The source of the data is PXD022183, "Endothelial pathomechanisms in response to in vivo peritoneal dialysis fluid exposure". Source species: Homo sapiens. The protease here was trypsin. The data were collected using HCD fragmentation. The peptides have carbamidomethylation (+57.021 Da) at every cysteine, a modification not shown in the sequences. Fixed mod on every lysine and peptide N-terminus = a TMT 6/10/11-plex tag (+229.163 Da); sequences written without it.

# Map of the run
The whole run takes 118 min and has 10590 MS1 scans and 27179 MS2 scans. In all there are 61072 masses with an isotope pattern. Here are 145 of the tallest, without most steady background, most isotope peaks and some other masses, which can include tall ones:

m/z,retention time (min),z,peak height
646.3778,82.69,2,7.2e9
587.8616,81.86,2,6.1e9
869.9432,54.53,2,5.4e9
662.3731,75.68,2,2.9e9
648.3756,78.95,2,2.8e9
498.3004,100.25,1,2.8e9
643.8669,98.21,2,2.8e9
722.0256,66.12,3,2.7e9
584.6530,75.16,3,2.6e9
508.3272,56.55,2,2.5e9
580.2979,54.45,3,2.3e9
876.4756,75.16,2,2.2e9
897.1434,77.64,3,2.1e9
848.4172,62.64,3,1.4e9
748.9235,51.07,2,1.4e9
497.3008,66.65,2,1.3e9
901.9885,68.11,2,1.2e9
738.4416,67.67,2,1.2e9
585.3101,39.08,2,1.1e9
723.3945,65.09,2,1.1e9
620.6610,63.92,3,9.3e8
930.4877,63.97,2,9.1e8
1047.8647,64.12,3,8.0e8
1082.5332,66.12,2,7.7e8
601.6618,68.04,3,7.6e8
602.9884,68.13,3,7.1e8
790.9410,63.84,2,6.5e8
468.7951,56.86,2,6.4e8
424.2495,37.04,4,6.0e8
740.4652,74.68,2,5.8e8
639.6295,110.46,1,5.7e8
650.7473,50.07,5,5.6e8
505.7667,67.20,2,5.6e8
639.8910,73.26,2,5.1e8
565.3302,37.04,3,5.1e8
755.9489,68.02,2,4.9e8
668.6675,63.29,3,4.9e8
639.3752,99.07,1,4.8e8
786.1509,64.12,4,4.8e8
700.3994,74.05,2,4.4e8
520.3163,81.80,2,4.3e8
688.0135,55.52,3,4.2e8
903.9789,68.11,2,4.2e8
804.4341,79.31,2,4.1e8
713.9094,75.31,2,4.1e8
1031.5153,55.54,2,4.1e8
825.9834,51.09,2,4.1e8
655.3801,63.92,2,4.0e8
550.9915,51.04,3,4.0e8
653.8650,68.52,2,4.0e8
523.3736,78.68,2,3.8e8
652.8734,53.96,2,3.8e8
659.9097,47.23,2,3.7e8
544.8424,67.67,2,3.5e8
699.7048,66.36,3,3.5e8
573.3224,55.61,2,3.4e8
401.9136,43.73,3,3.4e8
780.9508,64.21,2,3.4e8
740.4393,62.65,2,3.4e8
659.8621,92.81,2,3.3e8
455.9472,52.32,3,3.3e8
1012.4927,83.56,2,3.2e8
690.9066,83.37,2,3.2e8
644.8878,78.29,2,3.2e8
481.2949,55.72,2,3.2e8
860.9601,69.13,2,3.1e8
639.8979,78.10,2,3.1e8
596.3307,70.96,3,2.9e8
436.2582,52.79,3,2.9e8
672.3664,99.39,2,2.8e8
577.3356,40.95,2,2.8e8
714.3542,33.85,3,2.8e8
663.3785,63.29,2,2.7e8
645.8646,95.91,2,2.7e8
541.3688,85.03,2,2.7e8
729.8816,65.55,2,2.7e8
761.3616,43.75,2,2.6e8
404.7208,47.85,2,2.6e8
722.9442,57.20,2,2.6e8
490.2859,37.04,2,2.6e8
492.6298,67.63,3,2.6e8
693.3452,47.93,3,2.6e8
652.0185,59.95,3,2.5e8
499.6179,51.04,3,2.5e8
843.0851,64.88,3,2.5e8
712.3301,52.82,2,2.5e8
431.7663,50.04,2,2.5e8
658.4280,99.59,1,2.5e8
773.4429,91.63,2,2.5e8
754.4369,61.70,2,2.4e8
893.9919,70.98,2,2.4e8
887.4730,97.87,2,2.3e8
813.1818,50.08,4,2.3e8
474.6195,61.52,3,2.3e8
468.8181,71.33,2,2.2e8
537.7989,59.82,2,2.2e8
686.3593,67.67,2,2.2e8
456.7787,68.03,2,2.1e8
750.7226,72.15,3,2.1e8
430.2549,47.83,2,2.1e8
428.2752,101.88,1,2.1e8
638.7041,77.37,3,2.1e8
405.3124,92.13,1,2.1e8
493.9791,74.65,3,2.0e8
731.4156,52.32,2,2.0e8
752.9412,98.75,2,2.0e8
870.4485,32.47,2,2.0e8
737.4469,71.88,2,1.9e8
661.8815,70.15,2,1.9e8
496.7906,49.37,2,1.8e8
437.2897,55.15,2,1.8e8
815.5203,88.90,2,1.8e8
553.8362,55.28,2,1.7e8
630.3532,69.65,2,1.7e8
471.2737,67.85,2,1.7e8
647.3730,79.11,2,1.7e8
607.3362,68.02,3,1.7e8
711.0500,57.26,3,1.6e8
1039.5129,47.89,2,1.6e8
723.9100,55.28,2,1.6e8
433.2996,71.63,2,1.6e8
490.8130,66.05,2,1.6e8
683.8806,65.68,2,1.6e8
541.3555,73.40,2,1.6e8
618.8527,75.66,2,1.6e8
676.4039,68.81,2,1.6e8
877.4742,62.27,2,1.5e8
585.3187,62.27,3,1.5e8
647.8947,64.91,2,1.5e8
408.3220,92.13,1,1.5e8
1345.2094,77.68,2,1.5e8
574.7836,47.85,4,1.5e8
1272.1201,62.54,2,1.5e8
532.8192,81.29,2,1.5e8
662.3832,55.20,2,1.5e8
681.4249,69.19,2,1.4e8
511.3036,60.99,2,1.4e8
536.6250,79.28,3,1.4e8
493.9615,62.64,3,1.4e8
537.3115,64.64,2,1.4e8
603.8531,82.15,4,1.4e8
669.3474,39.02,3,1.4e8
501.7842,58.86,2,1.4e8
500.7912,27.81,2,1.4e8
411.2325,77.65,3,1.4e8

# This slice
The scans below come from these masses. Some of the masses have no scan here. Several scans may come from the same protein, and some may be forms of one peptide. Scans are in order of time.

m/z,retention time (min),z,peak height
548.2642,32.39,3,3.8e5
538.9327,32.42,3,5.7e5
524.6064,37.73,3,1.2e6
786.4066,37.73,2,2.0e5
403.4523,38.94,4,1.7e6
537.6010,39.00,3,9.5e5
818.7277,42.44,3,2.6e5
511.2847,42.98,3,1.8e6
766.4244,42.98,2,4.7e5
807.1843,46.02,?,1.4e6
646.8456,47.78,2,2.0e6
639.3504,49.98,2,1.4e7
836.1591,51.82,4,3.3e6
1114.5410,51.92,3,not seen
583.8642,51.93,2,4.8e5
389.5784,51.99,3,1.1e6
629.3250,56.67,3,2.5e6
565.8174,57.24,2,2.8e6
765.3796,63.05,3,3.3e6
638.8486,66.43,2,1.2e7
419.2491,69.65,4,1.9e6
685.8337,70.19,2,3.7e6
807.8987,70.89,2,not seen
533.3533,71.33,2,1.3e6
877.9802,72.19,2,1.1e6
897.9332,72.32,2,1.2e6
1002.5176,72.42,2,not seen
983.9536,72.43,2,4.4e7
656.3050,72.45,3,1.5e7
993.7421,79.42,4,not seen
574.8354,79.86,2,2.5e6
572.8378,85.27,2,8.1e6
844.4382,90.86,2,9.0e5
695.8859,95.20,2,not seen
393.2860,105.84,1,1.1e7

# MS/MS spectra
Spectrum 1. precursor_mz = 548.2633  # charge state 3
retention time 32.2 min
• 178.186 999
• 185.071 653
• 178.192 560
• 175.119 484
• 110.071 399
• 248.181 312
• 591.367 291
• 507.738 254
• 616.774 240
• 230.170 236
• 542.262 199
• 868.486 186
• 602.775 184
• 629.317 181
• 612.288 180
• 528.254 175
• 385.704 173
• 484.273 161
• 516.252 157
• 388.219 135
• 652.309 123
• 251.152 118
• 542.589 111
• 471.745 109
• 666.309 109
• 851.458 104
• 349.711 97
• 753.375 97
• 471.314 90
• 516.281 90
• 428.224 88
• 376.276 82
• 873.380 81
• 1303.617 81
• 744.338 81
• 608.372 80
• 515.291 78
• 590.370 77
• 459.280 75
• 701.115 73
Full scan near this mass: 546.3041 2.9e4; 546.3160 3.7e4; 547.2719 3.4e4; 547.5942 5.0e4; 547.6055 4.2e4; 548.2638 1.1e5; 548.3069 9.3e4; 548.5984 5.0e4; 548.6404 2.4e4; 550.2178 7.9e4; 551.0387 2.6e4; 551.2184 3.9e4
Leading candidate: DRPGDEDW[Dioxidation]VHR
Match probability: 0.90
Matched peaks: immonium H (110.071), y1 (175.119), whole tag (230.170), b2^2+ (251.152), b5^2+ (385.704), b2-17 (484.273), b7^2+ (507.738), parent-18^3+ (542.262), parent-17^3+ (542.589), y4-17 (612.288), b8^2+ (616.774), y4 (629.317), b9^2+ (666.309), y5 (744.338), b5-17 (753.375), y6 (873.380)

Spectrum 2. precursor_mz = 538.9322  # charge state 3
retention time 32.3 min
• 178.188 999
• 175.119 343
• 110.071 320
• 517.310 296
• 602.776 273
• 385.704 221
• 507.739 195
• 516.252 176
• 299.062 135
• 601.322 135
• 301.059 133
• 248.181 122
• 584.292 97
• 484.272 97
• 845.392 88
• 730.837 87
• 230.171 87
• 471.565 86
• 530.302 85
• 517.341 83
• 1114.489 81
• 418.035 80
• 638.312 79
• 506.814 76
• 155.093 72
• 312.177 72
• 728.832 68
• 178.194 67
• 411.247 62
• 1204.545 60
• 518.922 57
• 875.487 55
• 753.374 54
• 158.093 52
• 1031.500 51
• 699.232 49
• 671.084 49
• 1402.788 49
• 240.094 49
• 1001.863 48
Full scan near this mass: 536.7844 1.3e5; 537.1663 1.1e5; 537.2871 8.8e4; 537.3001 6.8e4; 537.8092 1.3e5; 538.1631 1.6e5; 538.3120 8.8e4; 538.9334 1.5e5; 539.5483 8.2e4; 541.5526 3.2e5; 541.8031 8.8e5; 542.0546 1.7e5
Relative to scan 1, this peptide measures about 27.99 Da lighter. Shared peaks include scan 1's b5^2+, b7^2+ and y1. Moved by the same mass, divided by the ion's charge: that scan's b8^2+ to 602.776, y4 to 601.322, y6 to 845.392.
Leading candidate: DRPGDEDW[Trp->Kynurenin]VHR
Match probability: 0.90
Matched peaks: immonium H (110.071), y1-17 (158.093), y1 (175.119), whole tag (230.171), y2 (312.177), b5^2+ (385.704), y3 (411.247), b2-17 (484.272), b7^2+ (507.739), y4-17 (584.292), y4 (601.322), b8^2+ (602.776), b5-17 (753.374), y6 (845.392), y9 (1114.489), b8 (1204.545)

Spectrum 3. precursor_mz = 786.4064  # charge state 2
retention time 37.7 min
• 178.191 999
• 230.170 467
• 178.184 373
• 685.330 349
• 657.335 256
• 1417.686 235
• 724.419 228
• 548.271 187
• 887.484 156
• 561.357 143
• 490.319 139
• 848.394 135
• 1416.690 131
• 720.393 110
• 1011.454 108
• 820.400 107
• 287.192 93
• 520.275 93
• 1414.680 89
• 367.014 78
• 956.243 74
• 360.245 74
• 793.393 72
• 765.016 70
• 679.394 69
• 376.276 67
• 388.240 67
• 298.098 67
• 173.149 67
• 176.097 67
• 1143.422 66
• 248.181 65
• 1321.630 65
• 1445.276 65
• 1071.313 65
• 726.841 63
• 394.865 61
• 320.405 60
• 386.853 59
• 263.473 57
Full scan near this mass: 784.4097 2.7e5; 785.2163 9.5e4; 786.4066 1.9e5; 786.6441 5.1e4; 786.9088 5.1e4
Leading candidate: GTCHYYANK
Match probability: 0.99
Matched peaks: whole tag (230.170), b1 (287.192), a2 (360.245), y1 (376.276), b2 (388.240), y2 (490.319), a3 (520.275), b3 (548.271), y3 (561.357), a4 (657.335), b4 (685.330), y4 (724.419), a5 (820.400), b5 (848.394), y5 (887.484), b6 (1011.454)

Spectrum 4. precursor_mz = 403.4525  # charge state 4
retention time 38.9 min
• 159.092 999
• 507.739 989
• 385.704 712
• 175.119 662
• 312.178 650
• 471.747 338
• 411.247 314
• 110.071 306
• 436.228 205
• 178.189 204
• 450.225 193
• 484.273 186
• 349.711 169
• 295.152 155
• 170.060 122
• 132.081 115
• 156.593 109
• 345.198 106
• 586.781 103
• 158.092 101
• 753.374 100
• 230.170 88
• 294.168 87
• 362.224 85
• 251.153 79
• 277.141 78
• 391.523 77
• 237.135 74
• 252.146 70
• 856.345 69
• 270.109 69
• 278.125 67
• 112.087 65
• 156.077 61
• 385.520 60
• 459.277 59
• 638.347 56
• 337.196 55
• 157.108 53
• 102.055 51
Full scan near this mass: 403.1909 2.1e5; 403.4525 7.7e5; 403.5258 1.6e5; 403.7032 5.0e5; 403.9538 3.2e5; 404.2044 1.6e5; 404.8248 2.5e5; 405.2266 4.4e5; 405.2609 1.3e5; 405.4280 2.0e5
Against scan 2, the neutral mass is about 3.99 Da lighter. Recurring here: that scan's b5^2+, b7^2+, y1, y2 and y3.
Leading candidate: DRPGDEDWVHR
Match probability: 0.99
Matched peaks: immonium E (102.055), immonium H (110.071), immonium R-17 (112.087), y2^2+ (156.593), y1-18 (157.108), y1-17 (158.092), immonium W (159.092), y1 (175.119), whole tag (230.170), int. VH (237.135), b2^2+ (251.153), int. PGD (270.109), y2-18 (294.168), y2-17 (295.152), y2 (312.178), b1 (345.198), b5^2+ (385.704), y3 (411.247), b6^2+ (450.225), b2-17 (484.273), b7^2+ (507.739), b4-17 (638.347), b5-17 (753.374)

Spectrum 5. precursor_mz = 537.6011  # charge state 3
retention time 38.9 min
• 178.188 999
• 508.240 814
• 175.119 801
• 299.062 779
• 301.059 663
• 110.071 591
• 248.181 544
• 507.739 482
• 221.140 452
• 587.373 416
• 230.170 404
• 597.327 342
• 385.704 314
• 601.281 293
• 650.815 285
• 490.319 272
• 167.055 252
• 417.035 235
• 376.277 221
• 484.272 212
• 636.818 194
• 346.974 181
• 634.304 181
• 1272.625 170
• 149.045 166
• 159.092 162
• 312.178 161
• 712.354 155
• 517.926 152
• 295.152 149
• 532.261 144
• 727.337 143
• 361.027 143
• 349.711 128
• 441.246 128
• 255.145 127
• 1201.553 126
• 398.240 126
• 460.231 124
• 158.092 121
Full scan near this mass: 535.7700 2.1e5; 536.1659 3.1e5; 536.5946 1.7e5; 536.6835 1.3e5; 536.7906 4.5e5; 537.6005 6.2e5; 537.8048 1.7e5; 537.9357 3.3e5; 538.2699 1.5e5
Same neutral mass as scan 4, at another charge and at about the same time. Recurring here: that scan's b5^2+, b7^2+, y1 and y2.
Leading candidate: DRPGDEDWVHR
Match probability: 0.99
Matched peaks: immonium H (110.071), y1-17 (158.092), immonium W (159.092), y1 (175.119), whole tag (230.170), y2-17 (295.152), y2 (312.178), b5^2+ (385.704), b2-17 (484.272), b7^2+ (507.739), y4 (597.327), y5 (712.354)

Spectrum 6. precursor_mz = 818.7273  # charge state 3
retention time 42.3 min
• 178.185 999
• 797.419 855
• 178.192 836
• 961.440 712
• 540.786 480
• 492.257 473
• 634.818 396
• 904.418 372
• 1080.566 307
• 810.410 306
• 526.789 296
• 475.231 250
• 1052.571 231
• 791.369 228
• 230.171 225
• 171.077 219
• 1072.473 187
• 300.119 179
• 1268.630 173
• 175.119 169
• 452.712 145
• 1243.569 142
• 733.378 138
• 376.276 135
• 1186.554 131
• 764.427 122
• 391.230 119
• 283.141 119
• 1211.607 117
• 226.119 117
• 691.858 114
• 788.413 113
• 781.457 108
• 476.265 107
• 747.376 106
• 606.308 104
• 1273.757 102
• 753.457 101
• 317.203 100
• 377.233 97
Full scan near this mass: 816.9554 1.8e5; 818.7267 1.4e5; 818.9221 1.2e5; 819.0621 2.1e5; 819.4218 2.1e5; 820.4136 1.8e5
Leading candidate: RGPP[Oxidation]GAP[Oxidation]GEMGPQGP[Oxidation]P[Oxidation]GEP[Oxidation]GFR
Match probability: 0.35
Matched peaks: int. P[Oxidation]G (171.077), y1 (175.119), int. PQ (226.119), whole tag (230.171), int. GPQ (283.141), int. P[Oxidation]GE (300.119), b6^2+ (391.230), y8^2+ (452.712), y4-17 (475.231), b8^2+ (476.265), y4 (492.257), b9^2+ (540.786), b10^2+ (606.308), b11^2+ (634.818), b13^2+ (747.376), a6 (753.457), b6-17 (764.427), b6 (781.457), y7 (791.369), y8 (904.418), y9 (961.440), a9 (1052.571), y10-17 (1072.473), b9 (1080.566), y11 (1186.554), b10 (1211.607), y12 (1243.569), b11 (1268.630)

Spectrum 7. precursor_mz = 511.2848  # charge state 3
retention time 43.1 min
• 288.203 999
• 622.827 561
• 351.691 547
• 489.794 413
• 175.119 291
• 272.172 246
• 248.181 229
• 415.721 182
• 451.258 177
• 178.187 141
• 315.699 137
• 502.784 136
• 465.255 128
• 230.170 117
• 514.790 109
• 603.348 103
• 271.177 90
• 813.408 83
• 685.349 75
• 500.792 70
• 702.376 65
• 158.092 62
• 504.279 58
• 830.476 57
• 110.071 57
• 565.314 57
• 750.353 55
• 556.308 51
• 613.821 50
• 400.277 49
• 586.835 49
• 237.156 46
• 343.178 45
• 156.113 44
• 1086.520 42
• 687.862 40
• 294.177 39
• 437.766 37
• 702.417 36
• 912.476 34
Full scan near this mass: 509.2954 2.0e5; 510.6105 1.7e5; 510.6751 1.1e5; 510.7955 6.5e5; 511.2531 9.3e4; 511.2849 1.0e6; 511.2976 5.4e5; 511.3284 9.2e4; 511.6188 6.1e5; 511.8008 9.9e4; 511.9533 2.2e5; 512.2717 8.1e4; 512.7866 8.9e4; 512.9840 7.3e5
Leading candidate: SRNDQVVTDLR
Match probability: 0.99
Matched peaks: y1-17 (158.092), y1 (175.119), whole tag (230.170), b2^2+ (237.156), y2-17 (271.177), y2 (288.203), b3^2+ (294.177), b4-17^2+ (343.178), b4^2+ (351.691), b5^2+ (415.721), b6^2+ (465.255), y4 (504.279), b7^2+ (514.790), b8-18^2+ (556.308), b8^2+ (565.314), y5 (603.348), b9-18^2+ (613.821), b9^2+ (622.827), b4-17 (685.349), b4 (702.376), y6 (702.417), b5-17 (813.408), y7 (830.476), b6-17 (912.476)

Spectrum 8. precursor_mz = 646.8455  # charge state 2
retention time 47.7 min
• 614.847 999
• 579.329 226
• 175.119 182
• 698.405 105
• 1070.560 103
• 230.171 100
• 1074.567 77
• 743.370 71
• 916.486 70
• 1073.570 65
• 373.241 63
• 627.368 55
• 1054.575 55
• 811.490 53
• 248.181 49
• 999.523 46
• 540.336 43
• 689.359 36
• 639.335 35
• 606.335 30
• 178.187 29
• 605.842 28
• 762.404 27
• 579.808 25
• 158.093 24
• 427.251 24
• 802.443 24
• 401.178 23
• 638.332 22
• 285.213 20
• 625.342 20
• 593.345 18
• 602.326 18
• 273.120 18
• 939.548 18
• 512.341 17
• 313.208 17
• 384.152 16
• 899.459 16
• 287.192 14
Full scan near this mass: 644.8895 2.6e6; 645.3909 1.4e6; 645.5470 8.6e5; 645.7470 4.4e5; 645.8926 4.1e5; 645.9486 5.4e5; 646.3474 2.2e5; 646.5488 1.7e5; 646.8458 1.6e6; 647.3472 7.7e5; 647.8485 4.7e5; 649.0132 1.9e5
Leading candidate: M[Oxidation]NLSAIQDR
Match probability: 0.99
Matched peaks: y1-17 (158.093), y1 (175.119), whole tag (230.171), y2-17 (273.120), y3-17 (401.178), b2-64 (427.251), b3-64 (540.336), y5 (602.326), parent-64^2+ (614.847), b4-64 (627.368), parent-17^2+ (638.332), y6 (689.359), b5-64 (698.405), b5 (762.404), y7 (802.443), b6-64 (811.490), y8-17 (899.459), y8 (916.486), b7-64 (939.548), b8-64 (1054.575)

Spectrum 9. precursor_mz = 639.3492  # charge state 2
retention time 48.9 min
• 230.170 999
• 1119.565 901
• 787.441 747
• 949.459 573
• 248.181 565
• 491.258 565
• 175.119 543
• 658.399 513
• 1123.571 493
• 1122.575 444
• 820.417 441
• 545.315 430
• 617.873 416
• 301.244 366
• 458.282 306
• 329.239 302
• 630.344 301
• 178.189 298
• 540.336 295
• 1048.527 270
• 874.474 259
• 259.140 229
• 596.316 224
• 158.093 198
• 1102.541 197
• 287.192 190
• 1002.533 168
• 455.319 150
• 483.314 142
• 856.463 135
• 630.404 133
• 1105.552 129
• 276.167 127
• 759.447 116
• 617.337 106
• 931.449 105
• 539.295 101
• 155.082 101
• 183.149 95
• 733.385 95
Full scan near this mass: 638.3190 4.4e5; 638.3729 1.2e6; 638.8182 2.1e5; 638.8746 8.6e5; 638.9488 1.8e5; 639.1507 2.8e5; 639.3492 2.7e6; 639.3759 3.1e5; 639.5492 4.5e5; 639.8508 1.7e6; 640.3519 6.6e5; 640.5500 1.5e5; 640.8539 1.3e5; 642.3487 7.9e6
Leading candidate: VESLESQTR
Match probability: 0.99
Matched peaks: y1-17 (158.093), y1 (175.119), whole tag (230.170), y2-17 (259.140), y2 (276.167), a1 (301.244), b1 (329.239), b2 (458.282), y4 (491.258), b3 (545.315), parent-18^2+ (630.344), a4 (630.404), b4 (658.399), y6 (733.385), a5 (759.447), b5 (787.441), y7 (820.417), b6-18 (856.463), b6 (874.474), y8-18 (931.449), y8 (949.459), b7 (1002.533)

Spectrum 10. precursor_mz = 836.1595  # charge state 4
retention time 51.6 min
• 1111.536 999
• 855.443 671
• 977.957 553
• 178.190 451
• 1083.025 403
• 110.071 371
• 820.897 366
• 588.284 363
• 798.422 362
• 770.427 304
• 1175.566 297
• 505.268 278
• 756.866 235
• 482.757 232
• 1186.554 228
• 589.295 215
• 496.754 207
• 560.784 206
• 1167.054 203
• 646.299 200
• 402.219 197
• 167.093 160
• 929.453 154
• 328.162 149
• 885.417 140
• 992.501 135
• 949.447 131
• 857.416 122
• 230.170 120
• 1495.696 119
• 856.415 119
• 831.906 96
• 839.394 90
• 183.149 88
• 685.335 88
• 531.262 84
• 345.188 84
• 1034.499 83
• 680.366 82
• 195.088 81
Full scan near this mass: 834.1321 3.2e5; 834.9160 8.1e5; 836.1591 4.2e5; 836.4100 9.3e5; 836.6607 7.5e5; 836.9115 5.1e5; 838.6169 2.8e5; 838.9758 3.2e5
Leading candidate: GDEGPIGHQGPIGQEGAP[Oxidation]GRP[Oxidation]GSP[Oxidation]GLP[Oxidation]GMP[Oxidation]GR
Match probability: 0.65
Next best: GDEGPIGHQGPIGQEGAP[Oxidation]GRP[Oxidation]GSP[Oxidation]GLPGM[Oxidation]P[Oxidation]GR (prob. 0.05)
Matched peaks (top candidate): immonium H (110.071), int. GH-28 (167.093), int. GH (195.088), whole tag (230.170), y3-17 (328.162), y3 (345.188), b2 (402.219), b8^2+ (496.754), b3 (531.262), b9^2+ (560.784), b4 (588.284), b10^2+ (589.295), y6 (646.299), b5 (685.335), y15^2+ (756.866), a6 (770.427), b6 (798.422), y17^2+ (820.897), parent-17^4+ (831.906), b7 (855.443), y18^2+ (885.417), y9 (929.453), y19^2+ (949.447), y20^2+ (977.957), b8 (992.501), y21^2+ (1034.499), y22^2+ (1083.025), y23^2+ (1111.536), y24-17^2+ (1167.054), y24^2+ (1175.566), y12 (1186.554), y15-17 (1495.696)

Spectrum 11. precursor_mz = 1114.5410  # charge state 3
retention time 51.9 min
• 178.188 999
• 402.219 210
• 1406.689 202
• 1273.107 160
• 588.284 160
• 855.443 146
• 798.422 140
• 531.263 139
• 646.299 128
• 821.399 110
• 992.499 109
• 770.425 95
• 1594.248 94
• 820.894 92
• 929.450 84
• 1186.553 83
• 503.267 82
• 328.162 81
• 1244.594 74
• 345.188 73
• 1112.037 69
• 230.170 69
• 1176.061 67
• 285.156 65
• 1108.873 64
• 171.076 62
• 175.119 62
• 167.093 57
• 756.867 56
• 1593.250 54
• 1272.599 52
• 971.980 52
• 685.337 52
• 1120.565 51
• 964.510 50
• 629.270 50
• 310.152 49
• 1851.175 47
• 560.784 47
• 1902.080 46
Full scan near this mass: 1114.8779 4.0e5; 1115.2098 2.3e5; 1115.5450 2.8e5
Leading candidate: GDEGPIGHQGPIGQEGAP[Oxidation]GRP[Oxidation]GSP[Oxidation]GLP[Oxidation]GMP[Oxidation]GR
Match probability: 0.70
Next best: GDEGPIGHQGPIGQEGAP[Oxidation]GRP[Oxidation]GSP[Oxidation]GLPGM[Oxidation]P[Oxidation]GR (prob. 0.05)
Matched peaks (top candidate): int. P[Oxidation]G (171.076), y1 (175.119), whole tag (230.170), y3-17 (328.162), y3 (345.188), b2 (402.219), a3 (503.267), b3 (531.263), b9^2+ (560.784), b4 (588.284), y6-17 (629.270), y6 (646.299), b5 (685.337), y15^2+ (756.867), a6 (770.425), b6 (798.422), y17^2+ (820.894), y17^2+ isotope (821.399), b7 (855.443), y9 (929.450), a8 (964.510), b18^2+ (971.980), b8 (992.499), parent-17^3+ (1108.873), b9 (1120.565), y12 (1186.553), y26^2+ (1272.599)

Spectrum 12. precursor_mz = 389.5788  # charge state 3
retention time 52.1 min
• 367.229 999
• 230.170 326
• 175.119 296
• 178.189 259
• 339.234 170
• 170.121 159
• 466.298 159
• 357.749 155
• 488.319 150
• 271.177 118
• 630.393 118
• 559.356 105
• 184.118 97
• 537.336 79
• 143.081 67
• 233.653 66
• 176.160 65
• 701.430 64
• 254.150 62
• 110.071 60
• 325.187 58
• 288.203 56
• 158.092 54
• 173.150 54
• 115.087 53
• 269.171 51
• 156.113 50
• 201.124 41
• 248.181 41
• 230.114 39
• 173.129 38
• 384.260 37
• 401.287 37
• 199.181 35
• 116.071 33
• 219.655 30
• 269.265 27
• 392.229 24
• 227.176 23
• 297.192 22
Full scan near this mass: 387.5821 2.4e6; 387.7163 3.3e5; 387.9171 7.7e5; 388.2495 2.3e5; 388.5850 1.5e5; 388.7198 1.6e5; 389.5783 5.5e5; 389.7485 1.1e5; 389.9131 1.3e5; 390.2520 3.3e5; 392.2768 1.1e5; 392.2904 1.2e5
Leading candidate: HVAAASLIR
Match probability: 0.99
Matched peaks: immonium H (110.071), int. AA-28 (115.087), int. AA (143.081), y1-17 (158.092), int. SL-28 (173.129), y1 (175.119), b1^2+ (184.118), int. LI-28 (199.181), int. SL (201.124), int. LI (227.176), int. AAS (230.114), whole tag (230.170), b2^2+ (233.653), b3^2+ (269.171), y2-17 (271.177), y2 (288.203), a1 (339.234), b1 (367.229), y3-17 (384.260), y3 (401.287), b2 (466.298), y4 (488.319), b3 (537.336), y5 (559.356), y6 (630.393), y7 (701.430)

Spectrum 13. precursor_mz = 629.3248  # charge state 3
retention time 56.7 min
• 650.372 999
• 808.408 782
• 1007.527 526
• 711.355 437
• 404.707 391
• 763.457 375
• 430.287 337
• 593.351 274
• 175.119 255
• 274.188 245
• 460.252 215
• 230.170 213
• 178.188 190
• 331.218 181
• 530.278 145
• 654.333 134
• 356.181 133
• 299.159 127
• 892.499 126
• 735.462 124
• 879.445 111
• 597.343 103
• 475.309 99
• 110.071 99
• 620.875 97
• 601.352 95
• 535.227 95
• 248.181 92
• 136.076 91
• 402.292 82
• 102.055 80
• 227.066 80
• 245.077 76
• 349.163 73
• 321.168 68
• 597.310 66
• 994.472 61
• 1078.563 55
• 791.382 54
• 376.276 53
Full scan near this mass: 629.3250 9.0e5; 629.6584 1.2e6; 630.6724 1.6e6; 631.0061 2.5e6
Leading candidate: TVYGLEDAPGGHGEVR
Match probability: 0.99
Matched peaks: immonium E (102.055), immonium H (110.071), immonium Y (136.076), y1 (175.119), int. ED-18 (227.066), whole tag (230.170), int. ED (245.077), y2 (274.188), y5^2+ (299.159), b1 (331.218), int. PGGH (349.163), y7^2+ (356.181), a2 (402.292), y8^2+ (404.707), b2 (430.287), y4 (460.252), int. PGGHGE (535.227), b3 (593.351), y5 (597.310), b4 (650.372), y6 (654.333), y7 (711.355), a5 (735.462), b5 (763.457), y8-17 (791.382), y8 (808.408), y9 (879.445), b6 (892.499), y10 (994.472), b7 (1007.527), b8 (1078.563)

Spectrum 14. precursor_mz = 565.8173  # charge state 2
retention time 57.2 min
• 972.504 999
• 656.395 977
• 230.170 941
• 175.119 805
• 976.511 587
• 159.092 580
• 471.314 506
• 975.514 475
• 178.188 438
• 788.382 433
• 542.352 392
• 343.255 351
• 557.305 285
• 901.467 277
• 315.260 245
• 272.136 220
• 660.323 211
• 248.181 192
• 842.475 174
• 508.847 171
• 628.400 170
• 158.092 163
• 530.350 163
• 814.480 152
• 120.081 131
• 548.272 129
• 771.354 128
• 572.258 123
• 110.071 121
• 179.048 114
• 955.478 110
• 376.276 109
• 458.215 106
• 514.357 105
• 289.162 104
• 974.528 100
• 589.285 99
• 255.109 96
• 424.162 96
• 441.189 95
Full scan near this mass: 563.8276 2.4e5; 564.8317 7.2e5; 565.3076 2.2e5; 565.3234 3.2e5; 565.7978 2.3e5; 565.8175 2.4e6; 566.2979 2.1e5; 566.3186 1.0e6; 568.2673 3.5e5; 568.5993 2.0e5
Leading candidate: LQANWNR
Match probability: 0.99
Matched peaks: y1-17 (158.092), immonium W (159.092), y1 (175.119), whole tag (230.170), y2-17 (272.136), y2 (289.162), a1 (315.260), b1 (343.255), y3-17 (458.215), b2 (471.314), a3 (514.357), b3 (542.352), parent-17^2+ (557.305), y4-17 (572.258), y4 (589.285), a4 (628.400), b4 (656.395), y5 (660.323), y6-17 (771.354), y6 (788.382), a5 (814.480), b5 (842.475)

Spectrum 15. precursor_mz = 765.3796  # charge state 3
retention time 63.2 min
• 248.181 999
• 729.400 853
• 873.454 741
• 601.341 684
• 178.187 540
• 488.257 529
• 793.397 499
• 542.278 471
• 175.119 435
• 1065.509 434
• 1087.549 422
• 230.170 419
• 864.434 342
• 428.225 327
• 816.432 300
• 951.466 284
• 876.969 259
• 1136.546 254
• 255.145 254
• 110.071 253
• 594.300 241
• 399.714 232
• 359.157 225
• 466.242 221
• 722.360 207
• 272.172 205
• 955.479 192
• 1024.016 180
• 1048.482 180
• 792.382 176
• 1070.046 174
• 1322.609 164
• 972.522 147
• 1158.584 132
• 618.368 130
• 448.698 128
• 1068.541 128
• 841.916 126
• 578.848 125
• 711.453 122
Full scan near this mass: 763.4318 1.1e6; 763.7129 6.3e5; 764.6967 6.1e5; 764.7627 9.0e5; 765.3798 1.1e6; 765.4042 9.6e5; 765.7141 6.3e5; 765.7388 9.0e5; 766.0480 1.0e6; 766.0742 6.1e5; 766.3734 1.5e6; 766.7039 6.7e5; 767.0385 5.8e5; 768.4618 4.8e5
Leading candidate: EELQSGVDAANSAAQQYQR
Match probability: 0.99
Matched peaks: y1 (175.119), whole tag (230.170), int. SGVD (359.157), y3 (466.242), b2 (488.257), y4 (594.300), b3 (601.341), y5 (722.360), b4 (729.400), y6 (793.397), b5 (816.432), y7 (864.434), b6 (873.454), y8 (951.466), b7 (972.522), y9-17 (1048.482), y9 (1065.509), b8 (1087.549), y10 (1136.546), b9 (1158.584), y12 (1322.609)

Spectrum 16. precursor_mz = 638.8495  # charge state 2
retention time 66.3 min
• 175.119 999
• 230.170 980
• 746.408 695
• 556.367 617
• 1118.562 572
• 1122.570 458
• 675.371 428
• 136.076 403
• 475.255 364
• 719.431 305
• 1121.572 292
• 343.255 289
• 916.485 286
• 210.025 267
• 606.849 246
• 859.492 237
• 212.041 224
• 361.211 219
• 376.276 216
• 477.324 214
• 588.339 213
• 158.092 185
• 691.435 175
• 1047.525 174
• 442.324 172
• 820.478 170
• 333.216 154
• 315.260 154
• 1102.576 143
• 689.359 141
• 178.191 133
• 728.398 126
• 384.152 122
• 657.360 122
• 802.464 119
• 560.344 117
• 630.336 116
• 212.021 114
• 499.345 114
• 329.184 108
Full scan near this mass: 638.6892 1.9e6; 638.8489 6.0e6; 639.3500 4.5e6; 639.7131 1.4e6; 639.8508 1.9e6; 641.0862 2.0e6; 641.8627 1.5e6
Compared with scan 8, this peptide measures about 15.99 Da lighter. Recurring here: that scan's y1, y6 and y8. Shifted by that mass: that scan's b5 to 746.408.
Leading candidate: MNLSAIQDR
Match probability: 0.99
Matched peaks: y1-17 (158.092), y1 (175.119), whole tag (230.170), a1 (333.216), b1 (361.211), b2 (475.255), a3 (560.344), b3 (588.339), parent-17^2+ (630.336), b4-18 (657.360), b4 (675.371), y6 (689.359), b5-18 (728.398), b5 (746.408), b6 (859.492), y8 (916.485), b8 (1102.576)

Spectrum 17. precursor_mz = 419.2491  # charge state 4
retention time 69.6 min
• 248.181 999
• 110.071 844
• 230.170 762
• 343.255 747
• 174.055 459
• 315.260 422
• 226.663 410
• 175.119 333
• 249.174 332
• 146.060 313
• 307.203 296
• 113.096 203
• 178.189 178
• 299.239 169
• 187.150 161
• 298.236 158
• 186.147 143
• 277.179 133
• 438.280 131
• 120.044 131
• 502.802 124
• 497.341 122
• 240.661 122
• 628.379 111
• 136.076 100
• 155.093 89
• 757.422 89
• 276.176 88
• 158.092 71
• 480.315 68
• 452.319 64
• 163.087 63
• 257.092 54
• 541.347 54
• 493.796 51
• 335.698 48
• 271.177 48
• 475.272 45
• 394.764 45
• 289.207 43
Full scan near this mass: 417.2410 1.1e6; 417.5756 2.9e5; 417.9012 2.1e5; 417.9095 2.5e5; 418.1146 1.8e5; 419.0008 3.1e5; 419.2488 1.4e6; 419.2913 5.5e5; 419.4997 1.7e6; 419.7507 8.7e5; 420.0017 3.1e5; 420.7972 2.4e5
Leading candidate: unidentified

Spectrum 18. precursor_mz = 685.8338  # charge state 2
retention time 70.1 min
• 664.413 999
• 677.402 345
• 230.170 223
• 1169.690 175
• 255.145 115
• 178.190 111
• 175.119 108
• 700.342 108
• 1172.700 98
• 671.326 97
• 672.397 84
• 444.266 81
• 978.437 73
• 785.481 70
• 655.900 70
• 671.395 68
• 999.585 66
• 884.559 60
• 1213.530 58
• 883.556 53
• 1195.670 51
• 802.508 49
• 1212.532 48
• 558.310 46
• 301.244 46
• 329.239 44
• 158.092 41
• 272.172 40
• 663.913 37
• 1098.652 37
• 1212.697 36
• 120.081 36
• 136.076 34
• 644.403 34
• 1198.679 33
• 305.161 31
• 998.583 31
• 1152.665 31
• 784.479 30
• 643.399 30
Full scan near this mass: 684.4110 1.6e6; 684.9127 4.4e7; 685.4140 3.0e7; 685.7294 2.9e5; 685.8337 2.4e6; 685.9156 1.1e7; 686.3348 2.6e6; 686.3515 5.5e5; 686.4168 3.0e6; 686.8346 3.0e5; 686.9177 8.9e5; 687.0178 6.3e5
Leading candidate: YYDYSGAFR
Match probability: 0.90
Matched peaks: immonium F (120.081), immonium Y (136.076), y1-17 (158.092), y1 (175.119), whole tag (230.170), y2-17 (305.161), b3 (671.326), y6 (700.342), b6 (978.437)

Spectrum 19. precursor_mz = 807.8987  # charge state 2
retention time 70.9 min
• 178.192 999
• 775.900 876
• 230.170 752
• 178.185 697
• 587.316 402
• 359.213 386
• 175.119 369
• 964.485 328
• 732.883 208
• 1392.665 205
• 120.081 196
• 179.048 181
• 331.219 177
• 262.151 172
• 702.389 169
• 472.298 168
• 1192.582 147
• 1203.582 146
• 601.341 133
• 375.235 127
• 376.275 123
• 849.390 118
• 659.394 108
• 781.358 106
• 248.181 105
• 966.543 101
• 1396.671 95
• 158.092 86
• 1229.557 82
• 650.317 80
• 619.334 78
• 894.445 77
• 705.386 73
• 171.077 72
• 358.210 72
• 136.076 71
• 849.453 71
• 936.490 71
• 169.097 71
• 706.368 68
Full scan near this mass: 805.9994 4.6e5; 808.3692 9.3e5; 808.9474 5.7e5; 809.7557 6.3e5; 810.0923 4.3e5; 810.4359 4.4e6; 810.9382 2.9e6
Leading candidate: EIETFDM[Oxidation]ESLR
Match probability: 0.99
Matched peaks: immonium F (120.081), y1-17 (158.092), y1 (175.119), whole tag (230.170), a1 (331.219), y3-17 (358.210), b1 (359.213), y3 (375.235), b2 (472.298), y5-64 (587.316), b3 (601.341), b4 (702.389), parent-64^2+ (775.900), b5 (849.453), a6 (936.490), b6 (964.485), y10-64 (1192.582)

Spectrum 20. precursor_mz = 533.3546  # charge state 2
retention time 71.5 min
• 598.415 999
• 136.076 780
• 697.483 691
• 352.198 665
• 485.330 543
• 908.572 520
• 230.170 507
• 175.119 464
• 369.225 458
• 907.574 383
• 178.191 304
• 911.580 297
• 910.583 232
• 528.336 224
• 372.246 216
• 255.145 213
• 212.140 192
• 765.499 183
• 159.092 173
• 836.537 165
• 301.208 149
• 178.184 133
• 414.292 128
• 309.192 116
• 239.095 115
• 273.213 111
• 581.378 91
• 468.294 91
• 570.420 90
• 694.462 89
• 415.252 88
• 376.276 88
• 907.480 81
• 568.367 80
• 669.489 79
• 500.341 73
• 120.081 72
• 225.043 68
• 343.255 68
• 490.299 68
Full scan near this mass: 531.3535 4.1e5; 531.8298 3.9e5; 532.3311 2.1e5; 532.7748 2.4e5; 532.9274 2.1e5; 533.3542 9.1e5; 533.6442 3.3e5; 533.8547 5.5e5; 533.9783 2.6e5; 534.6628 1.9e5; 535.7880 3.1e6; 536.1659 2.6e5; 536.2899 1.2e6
Leading candidate: AALLVPPR
Match probability: 0.99
Matched peaks: y1 (175.119), whole tag (230.170), y2-17 (255.145), a1 (273.213), b1 (301.208), y3-17 (352.198), y3 (369.225), b2 (372.246), y4 (468.294), b3 (485.330), a4 (570.420), y5 (581.378), b4 (598.415), a5 (669.489), y6 (694.462), b5 (697.483), y7 (765.499)

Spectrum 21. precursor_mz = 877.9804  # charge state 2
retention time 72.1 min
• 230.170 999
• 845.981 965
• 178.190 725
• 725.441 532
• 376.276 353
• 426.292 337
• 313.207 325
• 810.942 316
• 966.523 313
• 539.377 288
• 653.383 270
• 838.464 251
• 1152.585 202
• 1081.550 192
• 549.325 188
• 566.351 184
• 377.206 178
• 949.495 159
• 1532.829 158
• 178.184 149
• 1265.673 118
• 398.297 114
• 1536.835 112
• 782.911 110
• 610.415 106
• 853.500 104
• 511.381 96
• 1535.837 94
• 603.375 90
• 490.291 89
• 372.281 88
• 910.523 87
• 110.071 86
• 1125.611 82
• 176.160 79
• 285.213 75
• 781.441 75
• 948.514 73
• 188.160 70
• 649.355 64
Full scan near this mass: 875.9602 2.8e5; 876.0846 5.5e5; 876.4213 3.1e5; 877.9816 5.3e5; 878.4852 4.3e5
Leading candidate: M[Oxidation]LLADQGQSW[Trp->Kynurenin]K
Match probability: 0.90
Matched peaks: whole tag (230.170), y1 (376.276), b1 (377.206), b2-64 (426.292), b2 (490.291), b3-64 (539.377), y2-17 (549.325), y2 (566.351), b3 (603.375), b4-64 (610.415), y3 (653.383), b5-64 (725.441), y4 (781.441), y5 (838.464), parent-64^2+ (845.981), b6-64 (853.500), b7-64 (910.523), y6-18 (948.514), y6-17 (949.495), y6 (966.523), y7 (1081.550), b9-64 (1125.611), y8 (1152.585), y9 (1265.673)

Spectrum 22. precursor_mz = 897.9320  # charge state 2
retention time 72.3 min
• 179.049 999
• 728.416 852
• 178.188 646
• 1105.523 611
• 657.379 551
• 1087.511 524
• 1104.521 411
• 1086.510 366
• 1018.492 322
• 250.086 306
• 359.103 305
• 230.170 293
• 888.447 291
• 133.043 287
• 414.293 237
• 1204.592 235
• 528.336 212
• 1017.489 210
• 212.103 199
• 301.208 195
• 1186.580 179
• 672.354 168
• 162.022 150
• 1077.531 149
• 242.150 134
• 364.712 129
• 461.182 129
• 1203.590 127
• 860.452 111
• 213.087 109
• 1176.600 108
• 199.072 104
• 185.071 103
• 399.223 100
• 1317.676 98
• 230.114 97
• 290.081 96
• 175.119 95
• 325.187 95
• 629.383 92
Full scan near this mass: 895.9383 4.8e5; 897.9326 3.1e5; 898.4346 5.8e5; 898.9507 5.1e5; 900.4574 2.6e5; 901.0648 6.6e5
Leading candidate: ALNEACESVIQTAC
Match probability: 0.99
Matched peaks: immonium C(cam) (133.043), y1 (179.049), int. QT-18 (212.103), int. QT (230.114), whole tag (230.170), int. IQ (242.150), y2 (250.086), int. CE (290.081), b1 (301.208), b2 (414.293), y4-18 (461.182), b3 (528.336), a4 (629.383), b4 (657.379), b5 (728.416), a6 (860.452), b6 (888.447), b7 (1017.489), b8-18 (1086.510), b8 (1104.521), b9 (1203.590)

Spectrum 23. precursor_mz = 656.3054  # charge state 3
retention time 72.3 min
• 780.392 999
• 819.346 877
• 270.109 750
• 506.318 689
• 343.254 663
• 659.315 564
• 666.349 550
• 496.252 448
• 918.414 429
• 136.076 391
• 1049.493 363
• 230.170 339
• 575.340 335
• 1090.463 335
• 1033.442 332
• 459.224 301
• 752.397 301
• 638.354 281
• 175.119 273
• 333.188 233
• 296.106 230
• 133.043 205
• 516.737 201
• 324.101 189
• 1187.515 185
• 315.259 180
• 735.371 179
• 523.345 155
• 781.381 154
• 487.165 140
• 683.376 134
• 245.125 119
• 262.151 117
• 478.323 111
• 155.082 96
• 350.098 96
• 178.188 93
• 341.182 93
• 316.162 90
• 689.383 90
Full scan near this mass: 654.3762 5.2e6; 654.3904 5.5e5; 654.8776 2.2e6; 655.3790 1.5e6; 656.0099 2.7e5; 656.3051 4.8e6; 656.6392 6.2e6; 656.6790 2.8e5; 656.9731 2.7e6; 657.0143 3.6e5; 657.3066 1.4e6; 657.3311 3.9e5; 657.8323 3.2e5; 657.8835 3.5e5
Leading candidate: LYCNPGDVCYYASR
Match probability: 0.99
Matched peaks: immonium C(cam) (133.043), immonium Y (136.076), int. PG (155.082), y1 (175.119), whole tag (230.170), y2-17 (245.125), y2 (262.151), int. PGD (270.109), int. YC-28 (296.106), a1 (315.259), y3-17 (316.162), int. YC (324.101), y3 (333.188), b1 (343.254), a2 (478.323), int. CYY (487.165), y4 (496.252), b2 (506.318), a3 (638.354), y5 (659.315), b3 (666.349), a4 (752.397), b4 (780.392), y6 (819.346), y7 (918.414), y8 (1033.442), b7 (1049.493), y9 (1090.463), y10 (1187.515)

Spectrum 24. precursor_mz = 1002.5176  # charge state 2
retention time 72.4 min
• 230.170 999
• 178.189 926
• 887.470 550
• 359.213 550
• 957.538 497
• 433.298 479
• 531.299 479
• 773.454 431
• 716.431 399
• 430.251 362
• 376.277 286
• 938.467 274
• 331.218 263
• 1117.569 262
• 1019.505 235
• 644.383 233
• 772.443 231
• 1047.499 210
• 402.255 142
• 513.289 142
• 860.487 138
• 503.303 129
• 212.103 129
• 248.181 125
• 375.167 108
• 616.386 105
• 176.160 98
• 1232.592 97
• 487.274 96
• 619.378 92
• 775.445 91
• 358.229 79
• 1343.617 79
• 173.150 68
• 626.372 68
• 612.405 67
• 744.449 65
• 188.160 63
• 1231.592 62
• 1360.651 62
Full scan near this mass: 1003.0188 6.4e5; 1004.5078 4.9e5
Leading candidate: EATLQDCPSGPWGK
Match probability: 0.99
Matched peaks: whole tag (230.170), a1 (331.218), b1 (359.213), y1 (376.277), a2 (402.255), b2 (430.251), y2 (433.298), a3 (503.303), b3-18 (513.289), b3 (531.299), a4 (616.386), y3 (619.378), b4-18 (626.372), b4 (644.383), y4 (716.431), a5 (744.449), b5 (772.443), y5 (773.454), y6 (860.487), b6 (887.470), y7 (957.538), a7 (1019.505), b7 (1047.499), y8 (1117.569), b9 (1231.592), y9 (1232.592), y10-17 (1343.617), y10 (1360.651)

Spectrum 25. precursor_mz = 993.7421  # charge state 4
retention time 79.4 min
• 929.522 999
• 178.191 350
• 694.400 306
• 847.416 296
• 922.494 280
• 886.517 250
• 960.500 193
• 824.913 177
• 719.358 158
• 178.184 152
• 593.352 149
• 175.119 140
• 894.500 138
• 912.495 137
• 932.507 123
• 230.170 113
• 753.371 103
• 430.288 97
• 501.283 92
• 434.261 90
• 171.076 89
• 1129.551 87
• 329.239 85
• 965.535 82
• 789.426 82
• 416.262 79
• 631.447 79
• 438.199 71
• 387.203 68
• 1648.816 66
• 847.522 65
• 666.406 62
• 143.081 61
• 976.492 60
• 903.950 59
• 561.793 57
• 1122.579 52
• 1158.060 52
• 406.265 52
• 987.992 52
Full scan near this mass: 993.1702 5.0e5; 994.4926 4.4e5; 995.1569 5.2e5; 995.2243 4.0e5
Leading candidate: GFP[Oxidation]GDAGLP[Oxidation]GPP[Oxidation]GFLGP[Oxidation]P[Oxidation]GPAGTP[Oxidation]GQIDCDTDVKR
Match probability: 0.30
Matched peaks: y1 (175.119), whole tag (230.170), a2 (406.265), b2 (434.261), int. P[Oxidation]GPP[Oxidation]G (438.199), y7^2+ (561.793), y3 (631.447), b5 (719.358), y19^3+ (753.371), y12^2+ (824.913), b7 (847.416), y5 (847.522), y14^2+ (903.950), a8 (932.507), b8 (960.500), y16^2+ (987.992), y7 (1122.579), y19^2+ (1129.551), y20^2+ (1158.060), y12 (1648.816)

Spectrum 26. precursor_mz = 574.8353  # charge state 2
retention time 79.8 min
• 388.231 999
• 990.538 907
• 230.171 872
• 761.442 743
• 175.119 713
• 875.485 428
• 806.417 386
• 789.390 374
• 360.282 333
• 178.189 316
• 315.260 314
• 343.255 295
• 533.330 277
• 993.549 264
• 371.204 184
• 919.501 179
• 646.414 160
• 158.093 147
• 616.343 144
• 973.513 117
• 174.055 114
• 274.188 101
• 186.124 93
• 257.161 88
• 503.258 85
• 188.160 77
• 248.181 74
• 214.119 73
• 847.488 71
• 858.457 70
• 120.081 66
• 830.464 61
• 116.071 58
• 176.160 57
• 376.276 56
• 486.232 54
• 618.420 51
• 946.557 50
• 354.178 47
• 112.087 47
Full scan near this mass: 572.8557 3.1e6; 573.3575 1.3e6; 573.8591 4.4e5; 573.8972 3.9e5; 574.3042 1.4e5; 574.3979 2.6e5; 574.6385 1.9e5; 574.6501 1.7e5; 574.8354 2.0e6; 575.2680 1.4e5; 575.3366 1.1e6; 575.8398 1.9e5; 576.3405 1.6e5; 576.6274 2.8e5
Leading candidate: IW[Trp->Kynurenin]LDNVR
Match probability: 0.90
Matched peaks: immonium R-17 (112.087), y1-17 (158.093), y1 (175.119), int. NV-28 (186.124), int. NV (214.119), whole tag (230.171), y2-17 (257.161), y2 (274.188), a1 (315.260), b1 (343.255), y3-17 (371.204), y3 (388.231), y4-17 (486.232), y4 (503.258), b2 (533.330), y5 (616.343), a3 (618.420), b3 (646.414), b4 (761.442), y6-17 (789.390), y6 (806.417), a5 (847.488), b5-17 (858.457), b5 (875.485)

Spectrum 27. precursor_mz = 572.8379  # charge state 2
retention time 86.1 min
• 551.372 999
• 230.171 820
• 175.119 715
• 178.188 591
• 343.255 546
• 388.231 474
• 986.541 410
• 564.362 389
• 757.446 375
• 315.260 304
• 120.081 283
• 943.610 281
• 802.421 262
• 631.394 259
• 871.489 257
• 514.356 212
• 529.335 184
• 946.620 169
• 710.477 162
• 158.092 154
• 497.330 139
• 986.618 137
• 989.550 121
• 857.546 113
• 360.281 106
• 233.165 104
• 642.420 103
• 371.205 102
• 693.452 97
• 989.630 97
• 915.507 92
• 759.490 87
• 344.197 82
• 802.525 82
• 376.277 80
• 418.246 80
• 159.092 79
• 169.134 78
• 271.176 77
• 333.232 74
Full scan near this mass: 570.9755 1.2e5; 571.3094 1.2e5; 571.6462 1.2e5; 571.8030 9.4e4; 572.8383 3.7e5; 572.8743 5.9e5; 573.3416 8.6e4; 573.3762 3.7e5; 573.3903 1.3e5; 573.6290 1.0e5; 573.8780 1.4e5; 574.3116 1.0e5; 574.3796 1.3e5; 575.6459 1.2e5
Against scan 26, this peptide measures about 3.99 Da lighter. The peaks in common include scan 26's b1, y1 and y3. Shifted by that mass: scan 26's b2 to 529.335, b3 to 642.420, b4 to 757.446, b5 to 871.489, y6 to 802.421.
Leading candidate: IWLDNVR
Match probability: 0.98
Matched peaks: y1-17 (158.092), immonium W (159.092), y1 (175.119), whole tag (230.171), a1 (315.260), b1 (343.255), y3-17 (371.205), y3 (388.231), b2 (529.335), b3 (642.420), b4 (757.446), y6 (802.421), b5 (871.489)

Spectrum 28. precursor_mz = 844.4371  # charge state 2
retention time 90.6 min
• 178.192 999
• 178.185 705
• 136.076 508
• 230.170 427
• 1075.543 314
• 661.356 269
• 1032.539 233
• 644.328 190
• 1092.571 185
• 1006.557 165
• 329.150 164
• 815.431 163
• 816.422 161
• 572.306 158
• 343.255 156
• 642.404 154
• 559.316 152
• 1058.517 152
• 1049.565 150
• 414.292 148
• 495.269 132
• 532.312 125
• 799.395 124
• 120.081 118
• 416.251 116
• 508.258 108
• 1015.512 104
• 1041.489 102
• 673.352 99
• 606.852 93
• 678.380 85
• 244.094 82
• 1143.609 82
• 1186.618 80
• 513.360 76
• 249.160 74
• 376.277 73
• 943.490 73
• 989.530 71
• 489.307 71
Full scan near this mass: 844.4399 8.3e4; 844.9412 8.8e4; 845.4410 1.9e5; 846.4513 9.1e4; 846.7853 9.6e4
Leading candidate: none found

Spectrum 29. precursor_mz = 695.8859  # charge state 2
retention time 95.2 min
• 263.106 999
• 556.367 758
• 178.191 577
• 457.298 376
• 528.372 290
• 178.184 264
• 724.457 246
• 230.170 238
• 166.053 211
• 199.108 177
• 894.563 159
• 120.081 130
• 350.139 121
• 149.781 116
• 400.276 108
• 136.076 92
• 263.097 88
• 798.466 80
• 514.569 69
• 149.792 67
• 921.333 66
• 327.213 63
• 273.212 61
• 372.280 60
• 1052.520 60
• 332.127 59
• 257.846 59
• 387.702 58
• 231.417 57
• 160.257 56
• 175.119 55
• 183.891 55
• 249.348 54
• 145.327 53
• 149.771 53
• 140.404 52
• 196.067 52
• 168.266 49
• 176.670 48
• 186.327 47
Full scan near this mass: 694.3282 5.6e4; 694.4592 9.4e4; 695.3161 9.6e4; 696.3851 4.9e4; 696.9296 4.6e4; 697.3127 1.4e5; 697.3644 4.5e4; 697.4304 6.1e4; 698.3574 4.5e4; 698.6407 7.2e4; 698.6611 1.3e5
Leading candidate: AVGVPALGFSPM[Oxidation]
Match probability: 0.98
Matched peaks: immonium F (120.081), y1 (166.053), y2-64 (199.108), whole tag (230.170), y2 (263.106), a1 (273.212), y3-18 (332.127), y3 (350.139), a2 (372.280), b2 (400.276), b3 (457.298), a4 (528.372), b4 (556.367), b6 (724.457), b8 (894.563)

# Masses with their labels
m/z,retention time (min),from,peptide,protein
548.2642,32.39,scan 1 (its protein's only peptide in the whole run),DRPGDEDW[Dioxidation]VHR,CCDC22 (rests on one peptide)
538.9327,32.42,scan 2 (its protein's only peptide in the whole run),DRPGDEDW[Trp->Kynurenin]VHR,CCDC22 (rests on one peptide)
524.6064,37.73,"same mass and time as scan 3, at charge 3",GTCHYYANK,COL4A2
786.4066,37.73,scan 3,GTCHYYANK,COL4A2
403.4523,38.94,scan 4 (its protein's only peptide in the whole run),DRPGDEDWVHR,CCDC22 (rests on one peptide)
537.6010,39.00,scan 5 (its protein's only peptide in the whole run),DRPGDEDWVHR,CCDC22 (rests on one peptide)
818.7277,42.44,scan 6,RGPP[Oxidation]GAP[Oxidation]GEMGPQGP[Oxidation]P[Oxidation]GEP[Oxidation]GFR (only a guess),"COL4A2, if the peptide is right"
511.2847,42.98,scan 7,SRNDQVVTDLR,ASL
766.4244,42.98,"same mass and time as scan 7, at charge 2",SRNDQVVTDLR,ASL
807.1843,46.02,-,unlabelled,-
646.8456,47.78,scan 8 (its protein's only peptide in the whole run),M[Oxidation]NLSAIQDR,ARL8A (or a close relative) (rests on one peptide)
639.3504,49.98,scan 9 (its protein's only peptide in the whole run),VESLESQTR,SPAG9 (rests on one peptide)
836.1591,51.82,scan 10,GDEGPIGHQGPIGQEGAP[Oxidation]GRP[Oxidation]GSP[Oxidation]GLP[Oxidation]GMP[Oxidation]GR (uncertain),"COL4A2, if the peptide is right"
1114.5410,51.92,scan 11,GDEGPIGHQGPIGQEGAP[Oxidation]GRP[Oxidation]GSP[Oxidation]GLP[Oxidation]GMP[Oxidation]GR (uncertain),"COL4A2, if the peptide is right"
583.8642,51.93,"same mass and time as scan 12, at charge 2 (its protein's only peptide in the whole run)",HVAAASLIR,HTT (rests on one peptide)
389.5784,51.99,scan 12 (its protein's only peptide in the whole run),HVAAASLIR,HTT (rests on one peptide)
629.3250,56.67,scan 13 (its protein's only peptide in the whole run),TVYGLEDAPGGHGEVR,ACAD10 (rests on one peptide)
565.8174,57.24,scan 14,LQANWNR,SPART
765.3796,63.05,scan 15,EELQSGVDAANSAAQQYQR,IQGAP1
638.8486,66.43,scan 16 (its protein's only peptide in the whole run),MNLSAIQDR,ARL8A (or a close relative) (rests on one peptide)
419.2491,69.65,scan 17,unlabelled,-
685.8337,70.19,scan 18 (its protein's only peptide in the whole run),YYDYSGAFR,MELTF (rests on one peptide)
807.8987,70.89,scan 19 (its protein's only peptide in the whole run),EIETFDM[Oxidation]ESLR,TAOK3 (rests on one peptide)
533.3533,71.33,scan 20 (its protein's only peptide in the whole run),AALLVPPR,PKP2 (rests on one peptide)
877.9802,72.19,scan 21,M[Oxidation]LLADQGQSW[Trp->Kynurenin]K,GSTP1
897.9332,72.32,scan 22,ALNEACESVIQTAC,GLG1
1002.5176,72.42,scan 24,EATLQDCPSGPWGK,CD5L
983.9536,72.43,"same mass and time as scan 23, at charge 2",LYCNPGDVCYYASR,COL4A2
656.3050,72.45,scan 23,LYCNPGDVCYYASR,COL4A2
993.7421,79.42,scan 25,GFP[Oxidation]GDAGLP[Oxidation]GPP[Oxidation]GFLGP[Oxidation]P[Oxidation]GPAGTP[Oxidation]GQIDCDTDVKR (only a guess),"COL4A2, if the peptide is right"
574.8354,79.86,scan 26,IW[Trp->Kynurenin]LDNVR,CD5L (or a close relative)
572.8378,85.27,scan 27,IWLDNVR,CD5L (or a close relative)
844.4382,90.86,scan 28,unlabelled,-
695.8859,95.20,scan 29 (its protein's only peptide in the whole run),AVGVPALGFSPM[Oxidation],ACY1 (rests on one peptide)
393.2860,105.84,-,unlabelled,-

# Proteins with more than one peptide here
- Scans 3 and 23: 2 peptides of Collagen alpha-2(IV) chain (COL4A2, P08572). These scans cover residues 1547-1560 and 1663-1671 of its 1712 residues. Scans 6, 10, 11 and 25 may belong here too.
- Scans 24, 26 and 27: 2 peptides of CD5 antigen-like (CD5L, O43866). These scans cover residues 212-225 and 308-314 of its 347 residues. 1 of the peptides could also come from a close relative.